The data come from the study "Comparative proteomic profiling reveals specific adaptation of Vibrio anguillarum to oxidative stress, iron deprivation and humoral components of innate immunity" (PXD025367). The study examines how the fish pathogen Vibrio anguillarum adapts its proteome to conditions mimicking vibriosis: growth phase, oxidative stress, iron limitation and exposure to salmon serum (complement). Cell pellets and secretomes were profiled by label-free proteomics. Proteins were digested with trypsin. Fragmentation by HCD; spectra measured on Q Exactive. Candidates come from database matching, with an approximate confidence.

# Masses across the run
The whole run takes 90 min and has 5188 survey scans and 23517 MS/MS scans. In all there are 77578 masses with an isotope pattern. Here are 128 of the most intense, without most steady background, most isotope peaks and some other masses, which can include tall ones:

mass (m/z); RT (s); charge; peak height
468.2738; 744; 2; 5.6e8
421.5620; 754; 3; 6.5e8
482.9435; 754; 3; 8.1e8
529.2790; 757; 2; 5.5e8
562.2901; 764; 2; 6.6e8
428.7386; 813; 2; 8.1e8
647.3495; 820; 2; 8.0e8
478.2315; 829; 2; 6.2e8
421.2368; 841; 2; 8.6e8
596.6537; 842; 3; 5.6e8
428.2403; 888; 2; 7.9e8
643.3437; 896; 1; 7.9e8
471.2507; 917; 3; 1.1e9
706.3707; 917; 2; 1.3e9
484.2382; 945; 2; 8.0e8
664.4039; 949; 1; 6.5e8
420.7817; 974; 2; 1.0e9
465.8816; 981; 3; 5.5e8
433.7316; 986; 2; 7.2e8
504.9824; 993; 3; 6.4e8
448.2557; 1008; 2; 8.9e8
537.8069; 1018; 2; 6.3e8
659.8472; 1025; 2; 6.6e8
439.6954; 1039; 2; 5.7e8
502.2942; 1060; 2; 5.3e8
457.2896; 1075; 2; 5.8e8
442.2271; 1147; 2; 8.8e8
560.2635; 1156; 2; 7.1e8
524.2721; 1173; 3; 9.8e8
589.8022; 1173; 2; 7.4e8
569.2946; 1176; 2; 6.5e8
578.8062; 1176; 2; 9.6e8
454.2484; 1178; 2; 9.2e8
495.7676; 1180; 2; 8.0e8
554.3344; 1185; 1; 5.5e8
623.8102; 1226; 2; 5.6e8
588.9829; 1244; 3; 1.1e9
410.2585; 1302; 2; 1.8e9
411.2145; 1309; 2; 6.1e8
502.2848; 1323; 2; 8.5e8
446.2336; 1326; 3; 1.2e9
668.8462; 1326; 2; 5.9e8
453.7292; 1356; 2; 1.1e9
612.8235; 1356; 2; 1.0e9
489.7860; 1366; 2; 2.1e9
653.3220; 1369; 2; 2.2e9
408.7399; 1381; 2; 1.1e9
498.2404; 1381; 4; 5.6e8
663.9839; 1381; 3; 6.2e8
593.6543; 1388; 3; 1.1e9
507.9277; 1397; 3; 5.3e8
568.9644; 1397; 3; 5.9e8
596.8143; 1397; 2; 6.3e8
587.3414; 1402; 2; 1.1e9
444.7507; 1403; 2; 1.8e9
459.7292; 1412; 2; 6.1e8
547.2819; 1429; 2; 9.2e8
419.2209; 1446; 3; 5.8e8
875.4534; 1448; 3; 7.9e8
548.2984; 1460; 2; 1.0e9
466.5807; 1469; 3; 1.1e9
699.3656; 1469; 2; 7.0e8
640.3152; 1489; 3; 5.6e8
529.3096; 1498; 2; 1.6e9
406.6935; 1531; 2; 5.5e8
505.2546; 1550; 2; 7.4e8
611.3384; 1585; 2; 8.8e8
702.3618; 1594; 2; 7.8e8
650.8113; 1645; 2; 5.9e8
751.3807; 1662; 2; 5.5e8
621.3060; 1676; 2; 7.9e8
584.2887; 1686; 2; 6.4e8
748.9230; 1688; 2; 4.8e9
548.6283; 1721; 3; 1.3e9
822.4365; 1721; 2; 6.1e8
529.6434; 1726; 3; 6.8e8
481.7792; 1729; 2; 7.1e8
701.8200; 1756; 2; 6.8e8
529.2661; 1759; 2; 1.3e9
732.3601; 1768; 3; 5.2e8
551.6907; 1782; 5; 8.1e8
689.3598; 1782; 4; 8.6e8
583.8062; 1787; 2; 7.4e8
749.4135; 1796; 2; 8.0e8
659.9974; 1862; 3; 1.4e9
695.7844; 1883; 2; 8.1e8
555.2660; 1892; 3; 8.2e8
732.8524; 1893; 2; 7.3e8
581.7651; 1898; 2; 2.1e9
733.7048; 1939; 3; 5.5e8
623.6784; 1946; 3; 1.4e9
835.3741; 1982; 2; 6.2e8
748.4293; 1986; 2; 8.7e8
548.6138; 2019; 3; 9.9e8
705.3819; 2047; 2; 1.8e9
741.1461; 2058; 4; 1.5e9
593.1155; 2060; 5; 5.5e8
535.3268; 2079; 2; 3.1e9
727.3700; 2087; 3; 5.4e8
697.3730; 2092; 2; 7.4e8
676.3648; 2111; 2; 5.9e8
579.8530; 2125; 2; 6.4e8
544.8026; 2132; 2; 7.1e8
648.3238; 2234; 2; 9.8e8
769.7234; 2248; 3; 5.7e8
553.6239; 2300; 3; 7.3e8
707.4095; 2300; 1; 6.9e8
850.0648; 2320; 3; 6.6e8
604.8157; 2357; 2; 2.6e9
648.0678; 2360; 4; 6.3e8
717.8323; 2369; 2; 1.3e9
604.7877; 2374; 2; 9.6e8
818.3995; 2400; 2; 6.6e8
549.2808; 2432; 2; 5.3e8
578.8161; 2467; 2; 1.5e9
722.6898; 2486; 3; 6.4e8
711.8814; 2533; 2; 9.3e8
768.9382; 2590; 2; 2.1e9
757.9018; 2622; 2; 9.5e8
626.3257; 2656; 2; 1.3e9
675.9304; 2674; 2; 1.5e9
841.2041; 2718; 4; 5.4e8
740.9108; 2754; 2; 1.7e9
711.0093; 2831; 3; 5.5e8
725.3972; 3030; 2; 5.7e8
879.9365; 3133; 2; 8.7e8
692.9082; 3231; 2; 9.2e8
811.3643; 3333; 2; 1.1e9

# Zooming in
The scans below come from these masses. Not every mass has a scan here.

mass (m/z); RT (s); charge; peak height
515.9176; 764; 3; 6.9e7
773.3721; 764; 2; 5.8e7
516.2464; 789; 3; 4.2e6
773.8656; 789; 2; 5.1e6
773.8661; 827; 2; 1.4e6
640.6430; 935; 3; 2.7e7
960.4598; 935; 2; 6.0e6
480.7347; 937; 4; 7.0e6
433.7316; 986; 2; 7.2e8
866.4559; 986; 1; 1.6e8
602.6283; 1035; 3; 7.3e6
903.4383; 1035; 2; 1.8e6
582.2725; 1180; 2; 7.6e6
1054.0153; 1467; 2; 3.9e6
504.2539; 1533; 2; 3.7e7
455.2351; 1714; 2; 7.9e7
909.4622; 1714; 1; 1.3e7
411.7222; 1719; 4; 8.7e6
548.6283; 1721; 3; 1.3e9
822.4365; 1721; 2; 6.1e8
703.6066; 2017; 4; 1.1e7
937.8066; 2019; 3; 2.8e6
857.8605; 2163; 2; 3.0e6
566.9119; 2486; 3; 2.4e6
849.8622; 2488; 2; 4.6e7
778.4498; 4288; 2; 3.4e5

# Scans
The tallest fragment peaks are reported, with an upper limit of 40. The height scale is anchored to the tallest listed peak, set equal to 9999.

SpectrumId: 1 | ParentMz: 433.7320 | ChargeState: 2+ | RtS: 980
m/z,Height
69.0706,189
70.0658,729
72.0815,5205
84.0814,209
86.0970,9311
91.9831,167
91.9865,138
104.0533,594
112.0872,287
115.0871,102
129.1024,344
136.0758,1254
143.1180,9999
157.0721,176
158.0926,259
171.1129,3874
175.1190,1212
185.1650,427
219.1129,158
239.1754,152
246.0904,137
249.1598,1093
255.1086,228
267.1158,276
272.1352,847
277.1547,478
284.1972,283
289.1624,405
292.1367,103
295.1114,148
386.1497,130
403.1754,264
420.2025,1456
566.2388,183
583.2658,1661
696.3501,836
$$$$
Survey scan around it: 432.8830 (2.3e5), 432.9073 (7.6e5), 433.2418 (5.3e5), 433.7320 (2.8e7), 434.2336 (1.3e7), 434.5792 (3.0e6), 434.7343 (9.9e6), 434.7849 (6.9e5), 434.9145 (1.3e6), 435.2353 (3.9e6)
Call: AVIYMNR (98%)
Ion assignments: y1 at 175.1190 | y2 at 289.1624 | y3 at 420.2025 | y4 at 583.2658 | y4++ at 292.1367 | y5 at 696.3501 | b2 at 171.1129 | b3 at 284.1972 | y1-NH3 at 158.0926 | y2-NH3 at 272.1352 | y3-NH3 at 403.1754 | y4-NH3 at 566.2388 | a2 at 143.1180 | internal MN at 246.0904 | internal IY-CO at 249.1598 | internal YM-CO at 267.1158 | internal IY at 277.1547 | internal YM at 295.1114 | imm(V) at 72.0815 | imm(L/I) at 86.0970 | imm(M) at 104.0533 | imm(R-NH3) at 112.0872 | imm(Y) at 136.0758

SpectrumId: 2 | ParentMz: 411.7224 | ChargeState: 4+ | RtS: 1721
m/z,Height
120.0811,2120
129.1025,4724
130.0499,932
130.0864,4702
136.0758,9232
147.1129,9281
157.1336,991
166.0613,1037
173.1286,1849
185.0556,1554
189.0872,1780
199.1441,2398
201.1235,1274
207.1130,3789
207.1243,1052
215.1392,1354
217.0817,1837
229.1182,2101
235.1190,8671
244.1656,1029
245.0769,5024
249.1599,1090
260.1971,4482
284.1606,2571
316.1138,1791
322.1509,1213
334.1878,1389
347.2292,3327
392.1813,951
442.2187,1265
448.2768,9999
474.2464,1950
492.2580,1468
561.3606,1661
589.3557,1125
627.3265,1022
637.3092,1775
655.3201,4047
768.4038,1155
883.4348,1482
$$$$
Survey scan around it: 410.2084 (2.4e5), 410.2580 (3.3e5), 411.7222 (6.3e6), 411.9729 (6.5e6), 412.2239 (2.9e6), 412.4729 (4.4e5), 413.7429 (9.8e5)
Call: PHVGTYLDEAITSIK (99%)
Ion assignments: y1 at 147.1129 | y2 at 260.1971 | y3 at 347.2292 | y4 at 448.2768 | y5 at 561.3606 | b2 at 235.1190 | b3 at 334.1878 | b5 at 492.2580 | b6 at 655.3201 | b7 at 768.4038 | b8 at 883.4348 | b8++ at 442.2187 | y1-H2O at 129.1025 | y1-NH3 at 130.0864 | b5-H2O at 474.2464 | b6-H2O at 637.3092 | a2 at 207.1243 | a6 at 627.3265 | internal SI-CO at 173.1286 | internal TS at 189.0872 | internal SI at 201.1235 | internal IT at 215.1392 | internal DE-CO at 217.0817 | internal LD at 229.1182 | internal DE at 245.0769 | internal DEA at 316.1138 | internal YLD at 392.1813 | imm(Y) at 136.0758

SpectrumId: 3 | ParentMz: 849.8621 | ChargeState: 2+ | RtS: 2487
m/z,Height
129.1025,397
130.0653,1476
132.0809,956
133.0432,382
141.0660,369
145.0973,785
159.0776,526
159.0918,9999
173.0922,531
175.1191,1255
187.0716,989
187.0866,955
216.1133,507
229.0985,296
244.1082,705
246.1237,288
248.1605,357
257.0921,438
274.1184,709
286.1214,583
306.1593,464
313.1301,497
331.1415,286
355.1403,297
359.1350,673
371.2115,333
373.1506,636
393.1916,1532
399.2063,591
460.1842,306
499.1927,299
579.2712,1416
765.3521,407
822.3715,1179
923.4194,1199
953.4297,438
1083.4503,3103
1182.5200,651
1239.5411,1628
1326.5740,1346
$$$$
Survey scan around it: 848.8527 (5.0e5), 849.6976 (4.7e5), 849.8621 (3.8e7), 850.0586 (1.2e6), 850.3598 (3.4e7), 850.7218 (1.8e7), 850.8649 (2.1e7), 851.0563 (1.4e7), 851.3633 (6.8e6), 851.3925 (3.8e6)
Call: GEWSGVC(+57.02)TGWWSMR (99%)
Ion assignments: y1 at 175.1191 | y2 at 306.1593 | y3 at 393.1916 | y4 at 579.2712 | y5 at 765.3521 | y6 at 822.3715 | y7 at 923.4194 | y8 at 1083.4503 | y9 at 1182.5200 | y10 at 1239.5411 | y11 at 1326.5740 | b2 at 187.0716 | b3 at 373.1506 | b4 at 460.1842 | b3-H2O at 355.1403 | b5-H2O at 499.1927 | a2 at 159.0776 | internal GW-CO at 216.1133 | internal GW at 244.1082 | internal WS-CO at 246.1237 | internal WS at 274.1184 | internal WSG-H2O at 313.1301 | internal WSG at 331.1415 | imm(C(cam)) at 133.0432 | imm(W) at 159.0918

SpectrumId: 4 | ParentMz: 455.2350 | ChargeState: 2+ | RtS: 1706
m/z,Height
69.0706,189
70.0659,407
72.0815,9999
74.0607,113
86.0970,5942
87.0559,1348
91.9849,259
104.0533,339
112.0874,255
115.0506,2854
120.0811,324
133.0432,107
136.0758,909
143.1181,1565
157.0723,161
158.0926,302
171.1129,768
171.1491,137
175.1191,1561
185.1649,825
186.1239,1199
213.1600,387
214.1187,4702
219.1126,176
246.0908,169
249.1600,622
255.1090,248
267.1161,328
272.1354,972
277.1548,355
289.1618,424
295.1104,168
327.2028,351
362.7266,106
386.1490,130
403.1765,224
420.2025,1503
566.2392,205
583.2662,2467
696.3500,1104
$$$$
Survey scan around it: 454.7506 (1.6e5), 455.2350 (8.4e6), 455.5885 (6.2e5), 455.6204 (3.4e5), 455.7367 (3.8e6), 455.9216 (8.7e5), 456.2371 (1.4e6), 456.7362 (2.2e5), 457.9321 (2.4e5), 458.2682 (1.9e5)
Against scan 1, the neutral mass is about 43.01 Da heavier. The peaks in common include scan 1's y1, y2, y3, y4 and y5. Moved by the same mass: scan 1's b2 to 214.1187, b3 to 327.2028.
Call: (+43.01)-AVIYMNR (90%)
Ion assignments: y1 at 175.1191 | y2 at 289.1618 | y3 at 420.2025 | y4 at 583.2662 | y5 at 696.3500 | b1 at 115.0506 | b2 at 214.1187 | b3 at 327.2028 | y1-NH3 at 158.0926 | y2-NH3 at 272.1354 | y3-NH3 at 403.1765 | y4-NH3 at 566.2392 | a1 at 87.0559 | a2 at 186.1239 | internal VI-CO at 185.1649 | internal VI at 213.1600 | internal MN at 246.0908 | internal IY-CO at 249.1600 | internal YM-CO at 267.1161 | internal IY at 277.1548 | internal YM at 295.1104 | imm(V) at 72.0815 | imm(L/I) at 86.0970 | imm(M) at 104.0533 | imm(R-NH3) at 112.0874 | imm(Y) at 136.0758

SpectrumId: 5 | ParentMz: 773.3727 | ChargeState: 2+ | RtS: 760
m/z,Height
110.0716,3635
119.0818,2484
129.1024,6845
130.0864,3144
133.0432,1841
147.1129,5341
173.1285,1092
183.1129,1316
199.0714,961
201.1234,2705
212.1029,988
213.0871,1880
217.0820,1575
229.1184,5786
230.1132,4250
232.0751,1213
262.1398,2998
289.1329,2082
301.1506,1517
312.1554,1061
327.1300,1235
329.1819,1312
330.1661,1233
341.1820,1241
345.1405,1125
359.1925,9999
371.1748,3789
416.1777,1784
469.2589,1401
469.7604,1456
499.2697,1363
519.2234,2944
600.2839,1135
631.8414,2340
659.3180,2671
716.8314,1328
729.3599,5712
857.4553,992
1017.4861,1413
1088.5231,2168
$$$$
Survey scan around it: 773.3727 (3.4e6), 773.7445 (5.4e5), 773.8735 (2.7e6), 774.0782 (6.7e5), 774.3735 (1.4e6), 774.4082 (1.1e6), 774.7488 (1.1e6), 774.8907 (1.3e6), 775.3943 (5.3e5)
Call: IDTQAC(+57.02)KPLC(+57.02)PDK (99%)
Ion assignments: y1 at 147.1129 | y2 at 262.1398 | y3 at 359.1925 | y4 at 519.2234 | y6 at 729.3599 | y7 at 857.4553 | y8 at 1017.4861 | y9 at 1088.5231 | y11++ at 659.3180 | y12++ at 716.8314 | b2 at 229.1184 | b3 at 330.1661 | y1-H2O at 129.1024 | y1-NH3 at 130.0864 | y3-H2O at 341.1820 | y10-NH3++ at 600.2839 | b3-H2O at 312.1554 | a2 at 201.1234 | internal DT-H2O at 199.0714 | internal TQ-H2O at 212.1029 | internal PD at 213.0871 | internal DT at 217.0820 | internal TQ at 230.1132 | internal AC(+57.02) at 232.0751 | internal C(+57.02)K at 289.1329 | internal TQA at 301.1506 | internal DTQ-H2O at 327.1300 | internal DTQ at 345.1405 | internal PLC(+57.02) at 371.1748 | internal DTQA at 416.1777 | internal C(+57.02)KPL at 499.2697 | imm(C(cam)) at 133.0432

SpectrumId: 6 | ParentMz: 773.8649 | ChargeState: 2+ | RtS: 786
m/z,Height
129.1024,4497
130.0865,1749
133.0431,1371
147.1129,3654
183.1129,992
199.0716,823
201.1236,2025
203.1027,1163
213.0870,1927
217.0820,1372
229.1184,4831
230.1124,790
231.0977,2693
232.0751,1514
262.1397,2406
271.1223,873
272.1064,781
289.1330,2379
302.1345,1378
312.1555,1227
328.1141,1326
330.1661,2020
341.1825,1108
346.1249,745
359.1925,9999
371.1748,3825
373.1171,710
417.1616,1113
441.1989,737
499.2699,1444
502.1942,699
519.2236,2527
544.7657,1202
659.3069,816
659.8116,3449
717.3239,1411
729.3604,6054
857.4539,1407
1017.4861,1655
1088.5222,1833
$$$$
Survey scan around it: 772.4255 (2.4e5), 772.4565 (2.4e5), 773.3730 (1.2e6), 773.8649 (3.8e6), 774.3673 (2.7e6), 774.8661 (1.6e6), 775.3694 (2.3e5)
Relative to scan 5, this peptide measures about 0.98 Da heavier. Recurring here: scan 5's y1, y2, y3, y4, y6, y7, y8 and y9. Shifted by that mass, divided by the ion's charge: scan 5's y11++ to 659.8116, y12++ to 717.3239.
Call: IDTQ(+0.98)AC(+57.02)KPLC(+57.02)PDK (99%)
Ion assignments: y1 at 147.1129 | y2 at 262.1397 | y3 at 359.1925 | y4 at 519.2236 | y6 at 729.3604 | y7 at 857.4539 | y8 at 1017.4861 | y9 at 1088.5222 | y9++ at 544.7657 | y11++ at 659.8116 | y12++ at 717.3239 | b2 at 229.1184 | b3 at 330.1661 | y1-H2O at 129.1024 | y1-NH3 at 130.0865 | y3-H2O at 341.1825 | y4-NH3 at 502.1942 | b3-H2O at 312.1555 | b4-H2O at 441.1989 | a2 at 201.1236 | internal DT-H2O at 199.0716 | internal TQ(+0.98)-CO at 203.1027 | internal PD at 213.0870 | internal DT at 217.0820 | internal TQ(+0.98) at 231.0977 | internal AC(+57.02) at 232.0751 | internal C(+57.02)K at 289.1330 | internal TQ(+0.98)A at 302.1345 | internal DTQ(+0.98)-H2O at 328.1141 | internal DTQ(+0.98) at 346.1249 | internal PLC(+57.02) at 371.1748 | internal C(+57.02)PD at 373.1171 | internal DTQ(+0.98)A at 417.1616 | internal C(+57.02)KPL at 499.2699 | imm(C(cam)) at 133.0431

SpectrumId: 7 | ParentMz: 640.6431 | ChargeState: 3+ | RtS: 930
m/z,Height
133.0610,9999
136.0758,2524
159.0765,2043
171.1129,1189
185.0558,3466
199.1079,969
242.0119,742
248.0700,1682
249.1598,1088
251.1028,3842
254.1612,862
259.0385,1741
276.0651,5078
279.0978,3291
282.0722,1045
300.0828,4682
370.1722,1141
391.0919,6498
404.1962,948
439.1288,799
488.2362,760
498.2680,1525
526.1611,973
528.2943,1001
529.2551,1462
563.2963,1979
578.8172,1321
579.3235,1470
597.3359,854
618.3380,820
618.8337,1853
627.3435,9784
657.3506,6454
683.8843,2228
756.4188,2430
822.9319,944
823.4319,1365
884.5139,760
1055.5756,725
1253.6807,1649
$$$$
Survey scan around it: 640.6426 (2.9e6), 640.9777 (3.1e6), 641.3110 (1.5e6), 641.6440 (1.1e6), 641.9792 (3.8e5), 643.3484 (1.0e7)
Call: DC(+57.02)DYLPTGNKVPRPC(+57.02)K (99%)
Ion assignments: y3 at 404.1962 | y5 at 657.3506 | y6 at 756.4188 | y7 at 884.5139 | y9 at 1055.5756 | y9++ at 528.2943 | y10++ at 578.8172 | y11 at 1253.6807 | y11++ at 627.3435 | y12++ at 683.8843 | y14++ at 822.9319 | b2 at 276.0651 | b3 at 391.0919 | y11-H2O++ at 618.3380 | y11-NH3++ at 618.8337 | a2 at 248.0700 | internal TG at 159.0765 | internal PT-CO at 171.1129 | internal PT at 199.1079 | internal DY-CO at 251.1028 | internal PR at 254.1612 | internal DY at 279.0978 | internal PTGN at 370.1722 | internal C(+57.02)DY at 439.1288 | internal PTGNK at 498.2680 | internal PTGNKV at 597.3359 | imm(Y) at 136.0758 | y10++ iso1 at 579.3235 | y14++ iso1 at 823.4319

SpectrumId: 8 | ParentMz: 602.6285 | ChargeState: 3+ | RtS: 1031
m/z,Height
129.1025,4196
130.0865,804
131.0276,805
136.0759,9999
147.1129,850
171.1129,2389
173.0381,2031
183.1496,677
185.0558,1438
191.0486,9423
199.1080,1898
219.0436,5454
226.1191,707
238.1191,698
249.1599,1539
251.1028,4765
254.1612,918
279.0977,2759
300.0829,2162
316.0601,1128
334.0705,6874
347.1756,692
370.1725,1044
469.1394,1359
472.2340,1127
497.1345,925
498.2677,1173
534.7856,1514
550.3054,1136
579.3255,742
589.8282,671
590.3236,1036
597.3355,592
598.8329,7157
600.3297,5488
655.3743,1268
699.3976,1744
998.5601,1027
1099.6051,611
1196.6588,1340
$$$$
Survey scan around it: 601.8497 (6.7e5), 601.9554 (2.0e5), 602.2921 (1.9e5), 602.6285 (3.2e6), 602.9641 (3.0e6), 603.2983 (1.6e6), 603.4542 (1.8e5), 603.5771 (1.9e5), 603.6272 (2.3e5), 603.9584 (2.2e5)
Call: DCDYLPTGNKVPRPCK (99%)
Ion assignments: y1 at 147.1129 | y3 at 347.1756 | y5 at 600.3297 | y6 at 699.3976 | y9 at 998.5601 | y10 at 1099.6051 | y10++ at 550.3054 | y11 at 1196.6588 | y11++ at 598.8329 | y12++ at 655.3743 | b2 at 219.0436 | b3 at 334.0705 | b4 at 497.1345 | y1-H2O at 129.1025 | y1-NH3 at 130.0865 | y11-H2O++ at 589.8282 | y11-NH3++ at 590.3236 | b3-H2O at 316.0601 | a2 at 191.0486 | a4 at 469.1394 | internal PT-CO at 171.1129 | internal PT at 199.1080 | internal DY-CO at 251.1028 | internal PR at 254.1612 | internal DY at 279.0977 | internal PTGN at 370.1725 | internal PTGNK at 498.2677 | internal PTGNKV at 597.3355 | imm(Y) at 136.0759

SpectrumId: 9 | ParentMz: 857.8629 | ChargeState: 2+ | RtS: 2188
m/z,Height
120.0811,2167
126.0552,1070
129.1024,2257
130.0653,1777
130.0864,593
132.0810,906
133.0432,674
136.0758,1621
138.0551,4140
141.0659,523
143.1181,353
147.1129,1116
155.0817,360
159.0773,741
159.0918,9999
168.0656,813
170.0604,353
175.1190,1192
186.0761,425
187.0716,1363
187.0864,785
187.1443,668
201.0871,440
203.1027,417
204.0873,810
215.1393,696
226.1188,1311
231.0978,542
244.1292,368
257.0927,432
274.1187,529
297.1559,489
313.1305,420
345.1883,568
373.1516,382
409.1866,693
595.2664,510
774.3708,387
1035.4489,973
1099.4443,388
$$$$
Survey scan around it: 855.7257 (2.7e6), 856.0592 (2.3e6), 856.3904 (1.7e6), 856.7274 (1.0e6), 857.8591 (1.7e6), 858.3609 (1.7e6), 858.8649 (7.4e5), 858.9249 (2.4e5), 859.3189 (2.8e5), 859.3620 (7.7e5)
Against scan 3, this peptide measures about 16.00 Da heavier. Recurring here: that scan's b2, b3 and y1. Moved by the same mass: that scan's y3 to 409.1866, y4 to 595.2664, y8 to 1099.4443.
Call: GEWSGVC(+57.02)TGWWSM(+15.99)R (90%)
Ion assignments: y1 at 175.1190 | y3 at 409.1866 | y4 at 595.2664 | y8 at 1099.4443 | b2 at 187.0716 | b3 at 373.1516 | y3-CH4SO at 345.1883 | y6-CH4SO at 774.3708 | y8-CH4SO at 1035.4489 | a2 at 159.0773 | internal SGV-H2O at 226.1188 | internal SGV at 244.1292 | imm(C(cam)) at 133.0432 | imm(W) at 159.0918

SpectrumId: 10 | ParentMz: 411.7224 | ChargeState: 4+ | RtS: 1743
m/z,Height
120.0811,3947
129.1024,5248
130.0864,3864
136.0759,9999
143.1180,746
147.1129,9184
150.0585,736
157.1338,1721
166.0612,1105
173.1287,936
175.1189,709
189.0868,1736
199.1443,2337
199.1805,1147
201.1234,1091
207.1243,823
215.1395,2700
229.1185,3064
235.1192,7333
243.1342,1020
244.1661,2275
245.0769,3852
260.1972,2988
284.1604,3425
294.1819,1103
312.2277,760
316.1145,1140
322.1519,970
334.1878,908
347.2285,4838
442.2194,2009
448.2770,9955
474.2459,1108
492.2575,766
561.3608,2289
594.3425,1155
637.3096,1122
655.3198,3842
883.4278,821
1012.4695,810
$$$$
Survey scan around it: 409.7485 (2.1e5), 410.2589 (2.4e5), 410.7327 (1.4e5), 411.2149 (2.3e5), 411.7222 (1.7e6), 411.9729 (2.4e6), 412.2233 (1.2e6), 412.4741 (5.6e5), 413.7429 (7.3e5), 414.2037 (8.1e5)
The same precursor as scan 2 and at about the same time. The peaks in common include that scan's b6, b8, b8++, y1, y2, y3, y4 and y5.
Call: PHVGTYLDEAITSIK (99%)
Ion assignments: y1 at 147.1129 | y2 at 260.1972 | y3 at 347.2285 | y4 at 448.2770 | y5 at 561.3608 | b2 at 235.1192 | b3 at 334.1878 | b5 at 492.2575 | b6 at 655.3198 | b8 at 883.4278 | b8++ at 442.2194 | b9 at 1012.4695 | y1-H2O at 129.1024 | y1-NH3 at 130.0864 | b5-H2O at 474.2459 | b6-H2O at 637.3096 | a2 at 207.1243 | internal SI-CO at 173.1287 | internal TS at 189.0868 | internal SI at 201.1234 | internal IT at 215.1395 | internal LD at 229.1185 | internal DE at 245.0769 | internal DEA at 316.1145 | imm(Y) at 136.0759

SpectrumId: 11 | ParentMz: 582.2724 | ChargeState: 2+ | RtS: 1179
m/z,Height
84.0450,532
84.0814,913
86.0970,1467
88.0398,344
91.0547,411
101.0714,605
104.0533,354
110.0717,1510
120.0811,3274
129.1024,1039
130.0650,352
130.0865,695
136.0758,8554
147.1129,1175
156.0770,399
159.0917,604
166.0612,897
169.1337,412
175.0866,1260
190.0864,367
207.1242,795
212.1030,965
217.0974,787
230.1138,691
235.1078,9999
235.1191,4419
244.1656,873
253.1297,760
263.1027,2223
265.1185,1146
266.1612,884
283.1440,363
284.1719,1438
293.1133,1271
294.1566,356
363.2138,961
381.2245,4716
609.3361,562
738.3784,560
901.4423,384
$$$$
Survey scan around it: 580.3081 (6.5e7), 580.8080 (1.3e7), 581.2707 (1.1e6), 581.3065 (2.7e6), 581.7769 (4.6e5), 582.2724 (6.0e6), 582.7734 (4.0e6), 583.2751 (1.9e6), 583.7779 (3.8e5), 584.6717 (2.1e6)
Call: DFYELDPHK (99%)
Ion assignments: y1 at 147.1129 | y2 at 284.1719 | y3 at 381.2245 | y5 at 609.3361 | y6 at 738.3784 | y7 at 901.4423 | b2 at 263.1027 | y1-H2O at 129.1024 | y1-NH3 at 130.0865 | y2-H2O at 266.1612 | y3-H2O at 363.2138 | a1 at 88.0398 | a2 at 235.1078 | internal PH-CO at 207.1242 | internal PH at 235.1191 | internal YE-CO at 265.1185 | internal YE at 293.1133 | imm(E-H2O) at 84.0450 | imm(K-NH3) at 84.0814 | imm(L/I) at 86.0970 | imm(H) at 110.0717 | imm(F) at 120.0811 | imm(Y) at 136.0758

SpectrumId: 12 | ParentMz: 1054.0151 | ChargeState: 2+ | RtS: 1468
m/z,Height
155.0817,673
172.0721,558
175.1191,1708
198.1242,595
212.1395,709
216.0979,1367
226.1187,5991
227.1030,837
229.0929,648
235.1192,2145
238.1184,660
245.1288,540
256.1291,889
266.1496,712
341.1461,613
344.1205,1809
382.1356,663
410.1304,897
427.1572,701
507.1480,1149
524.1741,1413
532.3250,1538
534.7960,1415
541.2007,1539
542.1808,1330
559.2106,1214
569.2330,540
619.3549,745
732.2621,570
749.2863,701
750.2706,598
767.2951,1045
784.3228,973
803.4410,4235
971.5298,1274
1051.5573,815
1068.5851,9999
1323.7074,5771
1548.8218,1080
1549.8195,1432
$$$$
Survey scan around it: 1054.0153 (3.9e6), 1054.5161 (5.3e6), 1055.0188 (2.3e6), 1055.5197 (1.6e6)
Call: TNGGN(+0.98)NPQPGTPPAPSSPFLR (55%) or TNGGNN(+0.98)PQPGTPPAPSSPFLR (25%) or TN(+0.98)GGNNPQPGTPPAPSSPFLR (10%)
The doubt is over which residue is modified.
Ion assignments (top candidate): y1 at 175.1191 | y4 at 532.3250 | y5 at 619.3549 | y7 at 803.4410 | y9 at 971.5298 | y10 at 1068.5851 | y10++ at 534.7960 | y13 at 1323.7074 | y15 at 1548.8218 | b2 at 216.0979 | b6 at 559.2106 | b8 at 784.3228 | y10-NH3 at 1051.5573 | b5-H2O at 427.1572 | b6-H2O at 541.2007 | b6-NH3 at 542.1808 | b8-NH3 at 767.2951 | internal PG at 155.0817 | internal NG at 172.0721 | internal PQ-CO at 198.1242 | internal PQ at 226.1187 | internal NGG at 229.0929 | internal PGT-H2O at 238.1184 | internal PF at 245.1288 | internal PGT at 256.1291 | internal PPA at 266.1496 | internal NGGN(+0.98) at 344.1205 | y15 iso1 at 1549.8195

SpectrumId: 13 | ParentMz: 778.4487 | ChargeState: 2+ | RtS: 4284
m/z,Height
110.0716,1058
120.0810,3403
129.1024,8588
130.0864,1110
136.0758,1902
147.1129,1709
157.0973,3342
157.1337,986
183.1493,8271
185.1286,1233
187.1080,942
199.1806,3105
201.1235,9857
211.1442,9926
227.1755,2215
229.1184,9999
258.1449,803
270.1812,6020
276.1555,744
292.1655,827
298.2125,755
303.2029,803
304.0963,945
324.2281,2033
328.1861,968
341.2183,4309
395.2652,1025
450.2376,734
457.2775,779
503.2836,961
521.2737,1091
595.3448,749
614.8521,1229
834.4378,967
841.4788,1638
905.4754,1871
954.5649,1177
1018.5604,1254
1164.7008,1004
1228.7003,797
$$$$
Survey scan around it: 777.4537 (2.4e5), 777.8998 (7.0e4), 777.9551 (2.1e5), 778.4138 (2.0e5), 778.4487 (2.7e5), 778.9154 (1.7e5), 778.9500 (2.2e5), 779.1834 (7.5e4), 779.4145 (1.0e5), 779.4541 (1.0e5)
Call: DLVPLIAEALAM(+15.99)GVK (90%)
Ion assignments: y1 at 147.1129 | y3 at 303.2029 | y4 at 450.2376 | y5 at 521.2737 | y8 at 834.4378 | y9 at 905.4754 | y10 at 1018.5604 | y12 at 1228.7003 | y12++ at 614.8521 | b2 at 229.1184 | b3 at 328.1861 | y1-H2O at 129.1024 | y1-NH3 at 130.0864 | y5-CH4SO at 457.2775 | y9-CH4SO at 841.4788 | y10-CH4SO at 954.5649 | y12-CH4SO at 1164.7008 | a2 at 201.1235 | internal LIA at 298.2125 | internal PLI at 324.2281 | internal PLIA at 395.2652 | internal PLIAEA at 595.3448

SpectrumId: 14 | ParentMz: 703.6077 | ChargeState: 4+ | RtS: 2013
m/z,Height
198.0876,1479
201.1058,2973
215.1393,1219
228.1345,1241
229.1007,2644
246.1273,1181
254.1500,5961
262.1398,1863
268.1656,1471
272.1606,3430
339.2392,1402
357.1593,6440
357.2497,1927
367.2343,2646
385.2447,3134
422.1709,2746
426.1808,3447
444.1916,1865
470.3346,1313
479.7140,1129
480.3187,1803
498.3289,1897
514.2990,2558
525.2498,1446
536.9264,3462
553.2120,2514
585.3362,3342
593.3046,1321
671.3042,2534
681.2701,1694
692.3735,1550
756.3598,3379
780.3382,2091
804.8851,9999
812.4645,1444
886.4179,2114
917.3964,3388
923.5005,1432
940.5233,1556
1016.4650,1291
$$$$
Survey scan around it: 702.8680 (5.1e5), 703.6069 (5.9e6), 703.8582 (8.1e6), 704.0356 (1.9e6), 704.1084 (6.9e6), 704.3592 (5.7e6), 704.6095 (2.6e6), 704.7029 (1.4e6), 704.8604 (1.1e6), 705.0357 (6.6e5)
Call: IGTLLPMQSVYPGITSHVHVQMC(+57.02)DK (99%)
Ion assignments: y2 at 262.1398 | y3 at 422.1709 | y4 at 553.2120 | y5 at 681.2701 | y6 at 780.3382 | y7 at 917.3964 | y8 at 1016.4650 | y11++ at 671.3042 | y13++ at 756.3598 | y14++ at 804.8851 | y14+++ at 536.9264 | y15++ at 886.4179 | b3 at 272.1606 | b4 at 385.2447 | b5 at 498.3289 | b3-H2O at 254.1500 | b4-H2O at 367.2343 | b5-H2O at 480.3187 | b9-H2O at 923.5005 | a4 at 357.2497 | a5 at 470.3346 | internal PM-CO at 201.1058 | internal TL at 215.1393 | internal VQ at 228.1345 | internal PM at 229.1007 | internal PGI at 268.1656 | internal PMQ at 357.1593 | internal PMQS at 444.1916 | internal PGITSH at 593.3046

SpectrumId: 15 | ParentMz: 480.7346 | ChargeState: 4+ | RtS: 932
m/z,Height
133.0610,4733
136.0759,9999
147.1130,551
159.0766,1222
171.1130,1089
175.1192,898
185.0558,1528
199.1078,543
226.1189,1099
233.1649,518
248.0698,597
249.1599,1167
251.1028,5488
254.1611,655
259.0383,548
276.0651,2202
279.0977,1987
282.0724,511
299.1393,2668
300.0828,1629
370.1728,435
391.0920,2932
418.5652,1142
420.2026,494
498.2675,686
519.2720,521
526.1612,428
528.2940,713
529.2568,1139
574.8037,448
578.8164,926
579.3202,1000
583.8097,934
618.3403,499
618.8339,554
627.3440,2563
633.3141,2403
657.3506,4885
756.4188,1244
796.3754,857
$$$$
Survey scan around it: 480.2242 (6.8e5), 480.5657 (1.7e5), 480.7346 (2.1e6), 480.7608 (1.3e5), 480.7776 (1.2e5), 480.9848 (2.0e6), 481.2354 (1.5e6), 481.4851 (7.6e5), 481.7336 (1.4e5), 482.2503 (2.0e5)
The same neutral mass as scan 7, in a different charge state and at about the same time. Recurring here: that scan's b2, b3, y5, y6, y9++, y10++ and y11++.
Call: DC(+57.02)DYLPTGNKVPRPC(+57.02)K (99%)
Ion assignments: y1 at 147.1130 | y5 at 657.3506 | y6 at 756.4188 | y9++ at 528.2940 | y10++ at 578.8164 | y11++ at 627.3440 | y11+++ at 418.5652 | b2 at 276.0651 | b3 at 391.0920 | y11-H2O++ at 618.3403 | y11-NH3++ at 618.8339 | a2 at 248.0698 | internal TG at 159.0766 | internal PT-CO at 171.1130 | internal PT at 199.1078 | internal DY-CO at 251.1028 | internal PR at 254.1611 | internal DY at 279.0977 | internal PTGN at 370.1728 | internal PTGNK at 498.2675 | imm(Y) at 136.0759 | y10++ iso1 at 579.3202

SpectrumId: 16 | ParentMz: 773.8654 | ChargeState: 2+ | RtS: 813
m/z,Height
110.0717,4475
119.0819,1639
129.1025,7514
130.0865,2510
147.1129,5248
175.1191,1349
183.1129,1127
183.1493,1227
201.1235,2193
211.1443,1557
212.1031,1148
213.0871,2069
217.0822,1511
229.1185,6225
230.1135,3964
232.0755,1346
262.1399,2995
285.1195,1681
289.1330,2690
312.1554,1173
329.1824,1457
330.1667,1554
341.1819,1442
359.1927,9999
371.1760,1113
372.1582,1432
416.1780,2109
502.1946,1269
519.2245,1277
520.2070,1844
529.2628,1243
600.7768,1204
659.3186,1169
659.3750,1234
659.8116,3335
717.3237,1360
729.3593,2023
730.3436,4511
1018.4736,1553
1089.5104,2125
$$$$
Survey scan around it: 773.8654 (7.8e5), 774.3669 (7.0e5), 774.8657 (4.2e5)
The same neutral mass and time as scan 6, whose b2, b3, y2, y3, y4, y6, y11++ and y12++ recur. So it is probably the same peptide, although on its own this scan gives no match.
Call: none found

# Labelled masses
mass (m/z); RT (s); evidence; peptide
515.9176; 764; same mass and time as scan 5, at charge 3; IDTQAC(+57.02)KPLC(+57.02)PDK
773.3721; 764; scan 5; IDTQAC(+57.02)KPLC(+57.02)PDK
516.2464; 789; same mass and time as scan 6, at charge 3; IDTQ(+0.98)AC(+57.02)KPLC(+57.02)PDK
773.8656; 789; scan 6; IDTQ(+0.98)AC(+57.02)KPLC(+57.02)PDK
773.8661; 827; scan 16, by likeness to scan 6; IDTQ(+0.98)AC(+57.02)KPLC(+57.02)PDK
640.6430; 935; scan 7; DC(+57.02)DYLPTGNKVPRPC(+57.02)K
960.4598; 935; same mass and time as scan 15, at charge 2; DC(+57.02)DYLPTGNKVPRPC(+57.02)K
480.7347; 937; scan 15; DC(+57.02)DYLPTGNKVPRPC(+57.02)K
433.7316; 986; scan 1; AVIYMNR
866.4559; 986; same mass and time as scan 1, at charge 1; AVIYMNR
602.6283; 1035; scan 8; DCDYLPTGNKVPRPCK
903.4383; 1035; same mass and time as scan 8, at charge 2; DCDYLPTGNKVPRPCK
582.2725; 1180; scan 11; DFYELDPHK
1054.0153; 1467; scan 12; TNGGN(+0.98)NPQPGTPPAPSSPFLR (site uncertain)
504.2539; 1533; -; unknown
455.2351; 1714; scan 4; (+43.01)-AVIYMNR
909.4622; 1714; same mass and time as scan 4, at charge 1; (+43.01)-AVIYMNR
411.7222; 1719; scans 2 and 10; PHVGTYLDEAITSIK
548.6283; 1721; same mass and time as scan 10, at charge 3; PHVGTYLDEAITSIK
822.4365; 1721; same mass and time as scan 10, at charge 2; PHVGTYLDEAITSIK
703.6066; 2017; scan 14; IGTLLPMQSVYPGITSHVHVQMC(+57.02)DK
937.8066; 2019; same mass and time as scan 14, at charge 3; IGTLLPMQSVYPGITSHVHVQMC(+57.02)DK
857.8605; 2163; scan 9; GEWSGVC(+57.02)TGWWSM(+15.99)R
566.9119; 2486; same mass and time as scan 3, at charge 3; GEWSGVC(+57.02)TGWWSMR
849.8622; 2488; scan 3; GEWSGVC(+57.02)TGWWSMR
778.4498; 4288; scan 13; DLVPLIAEALAM(+15.99)GVK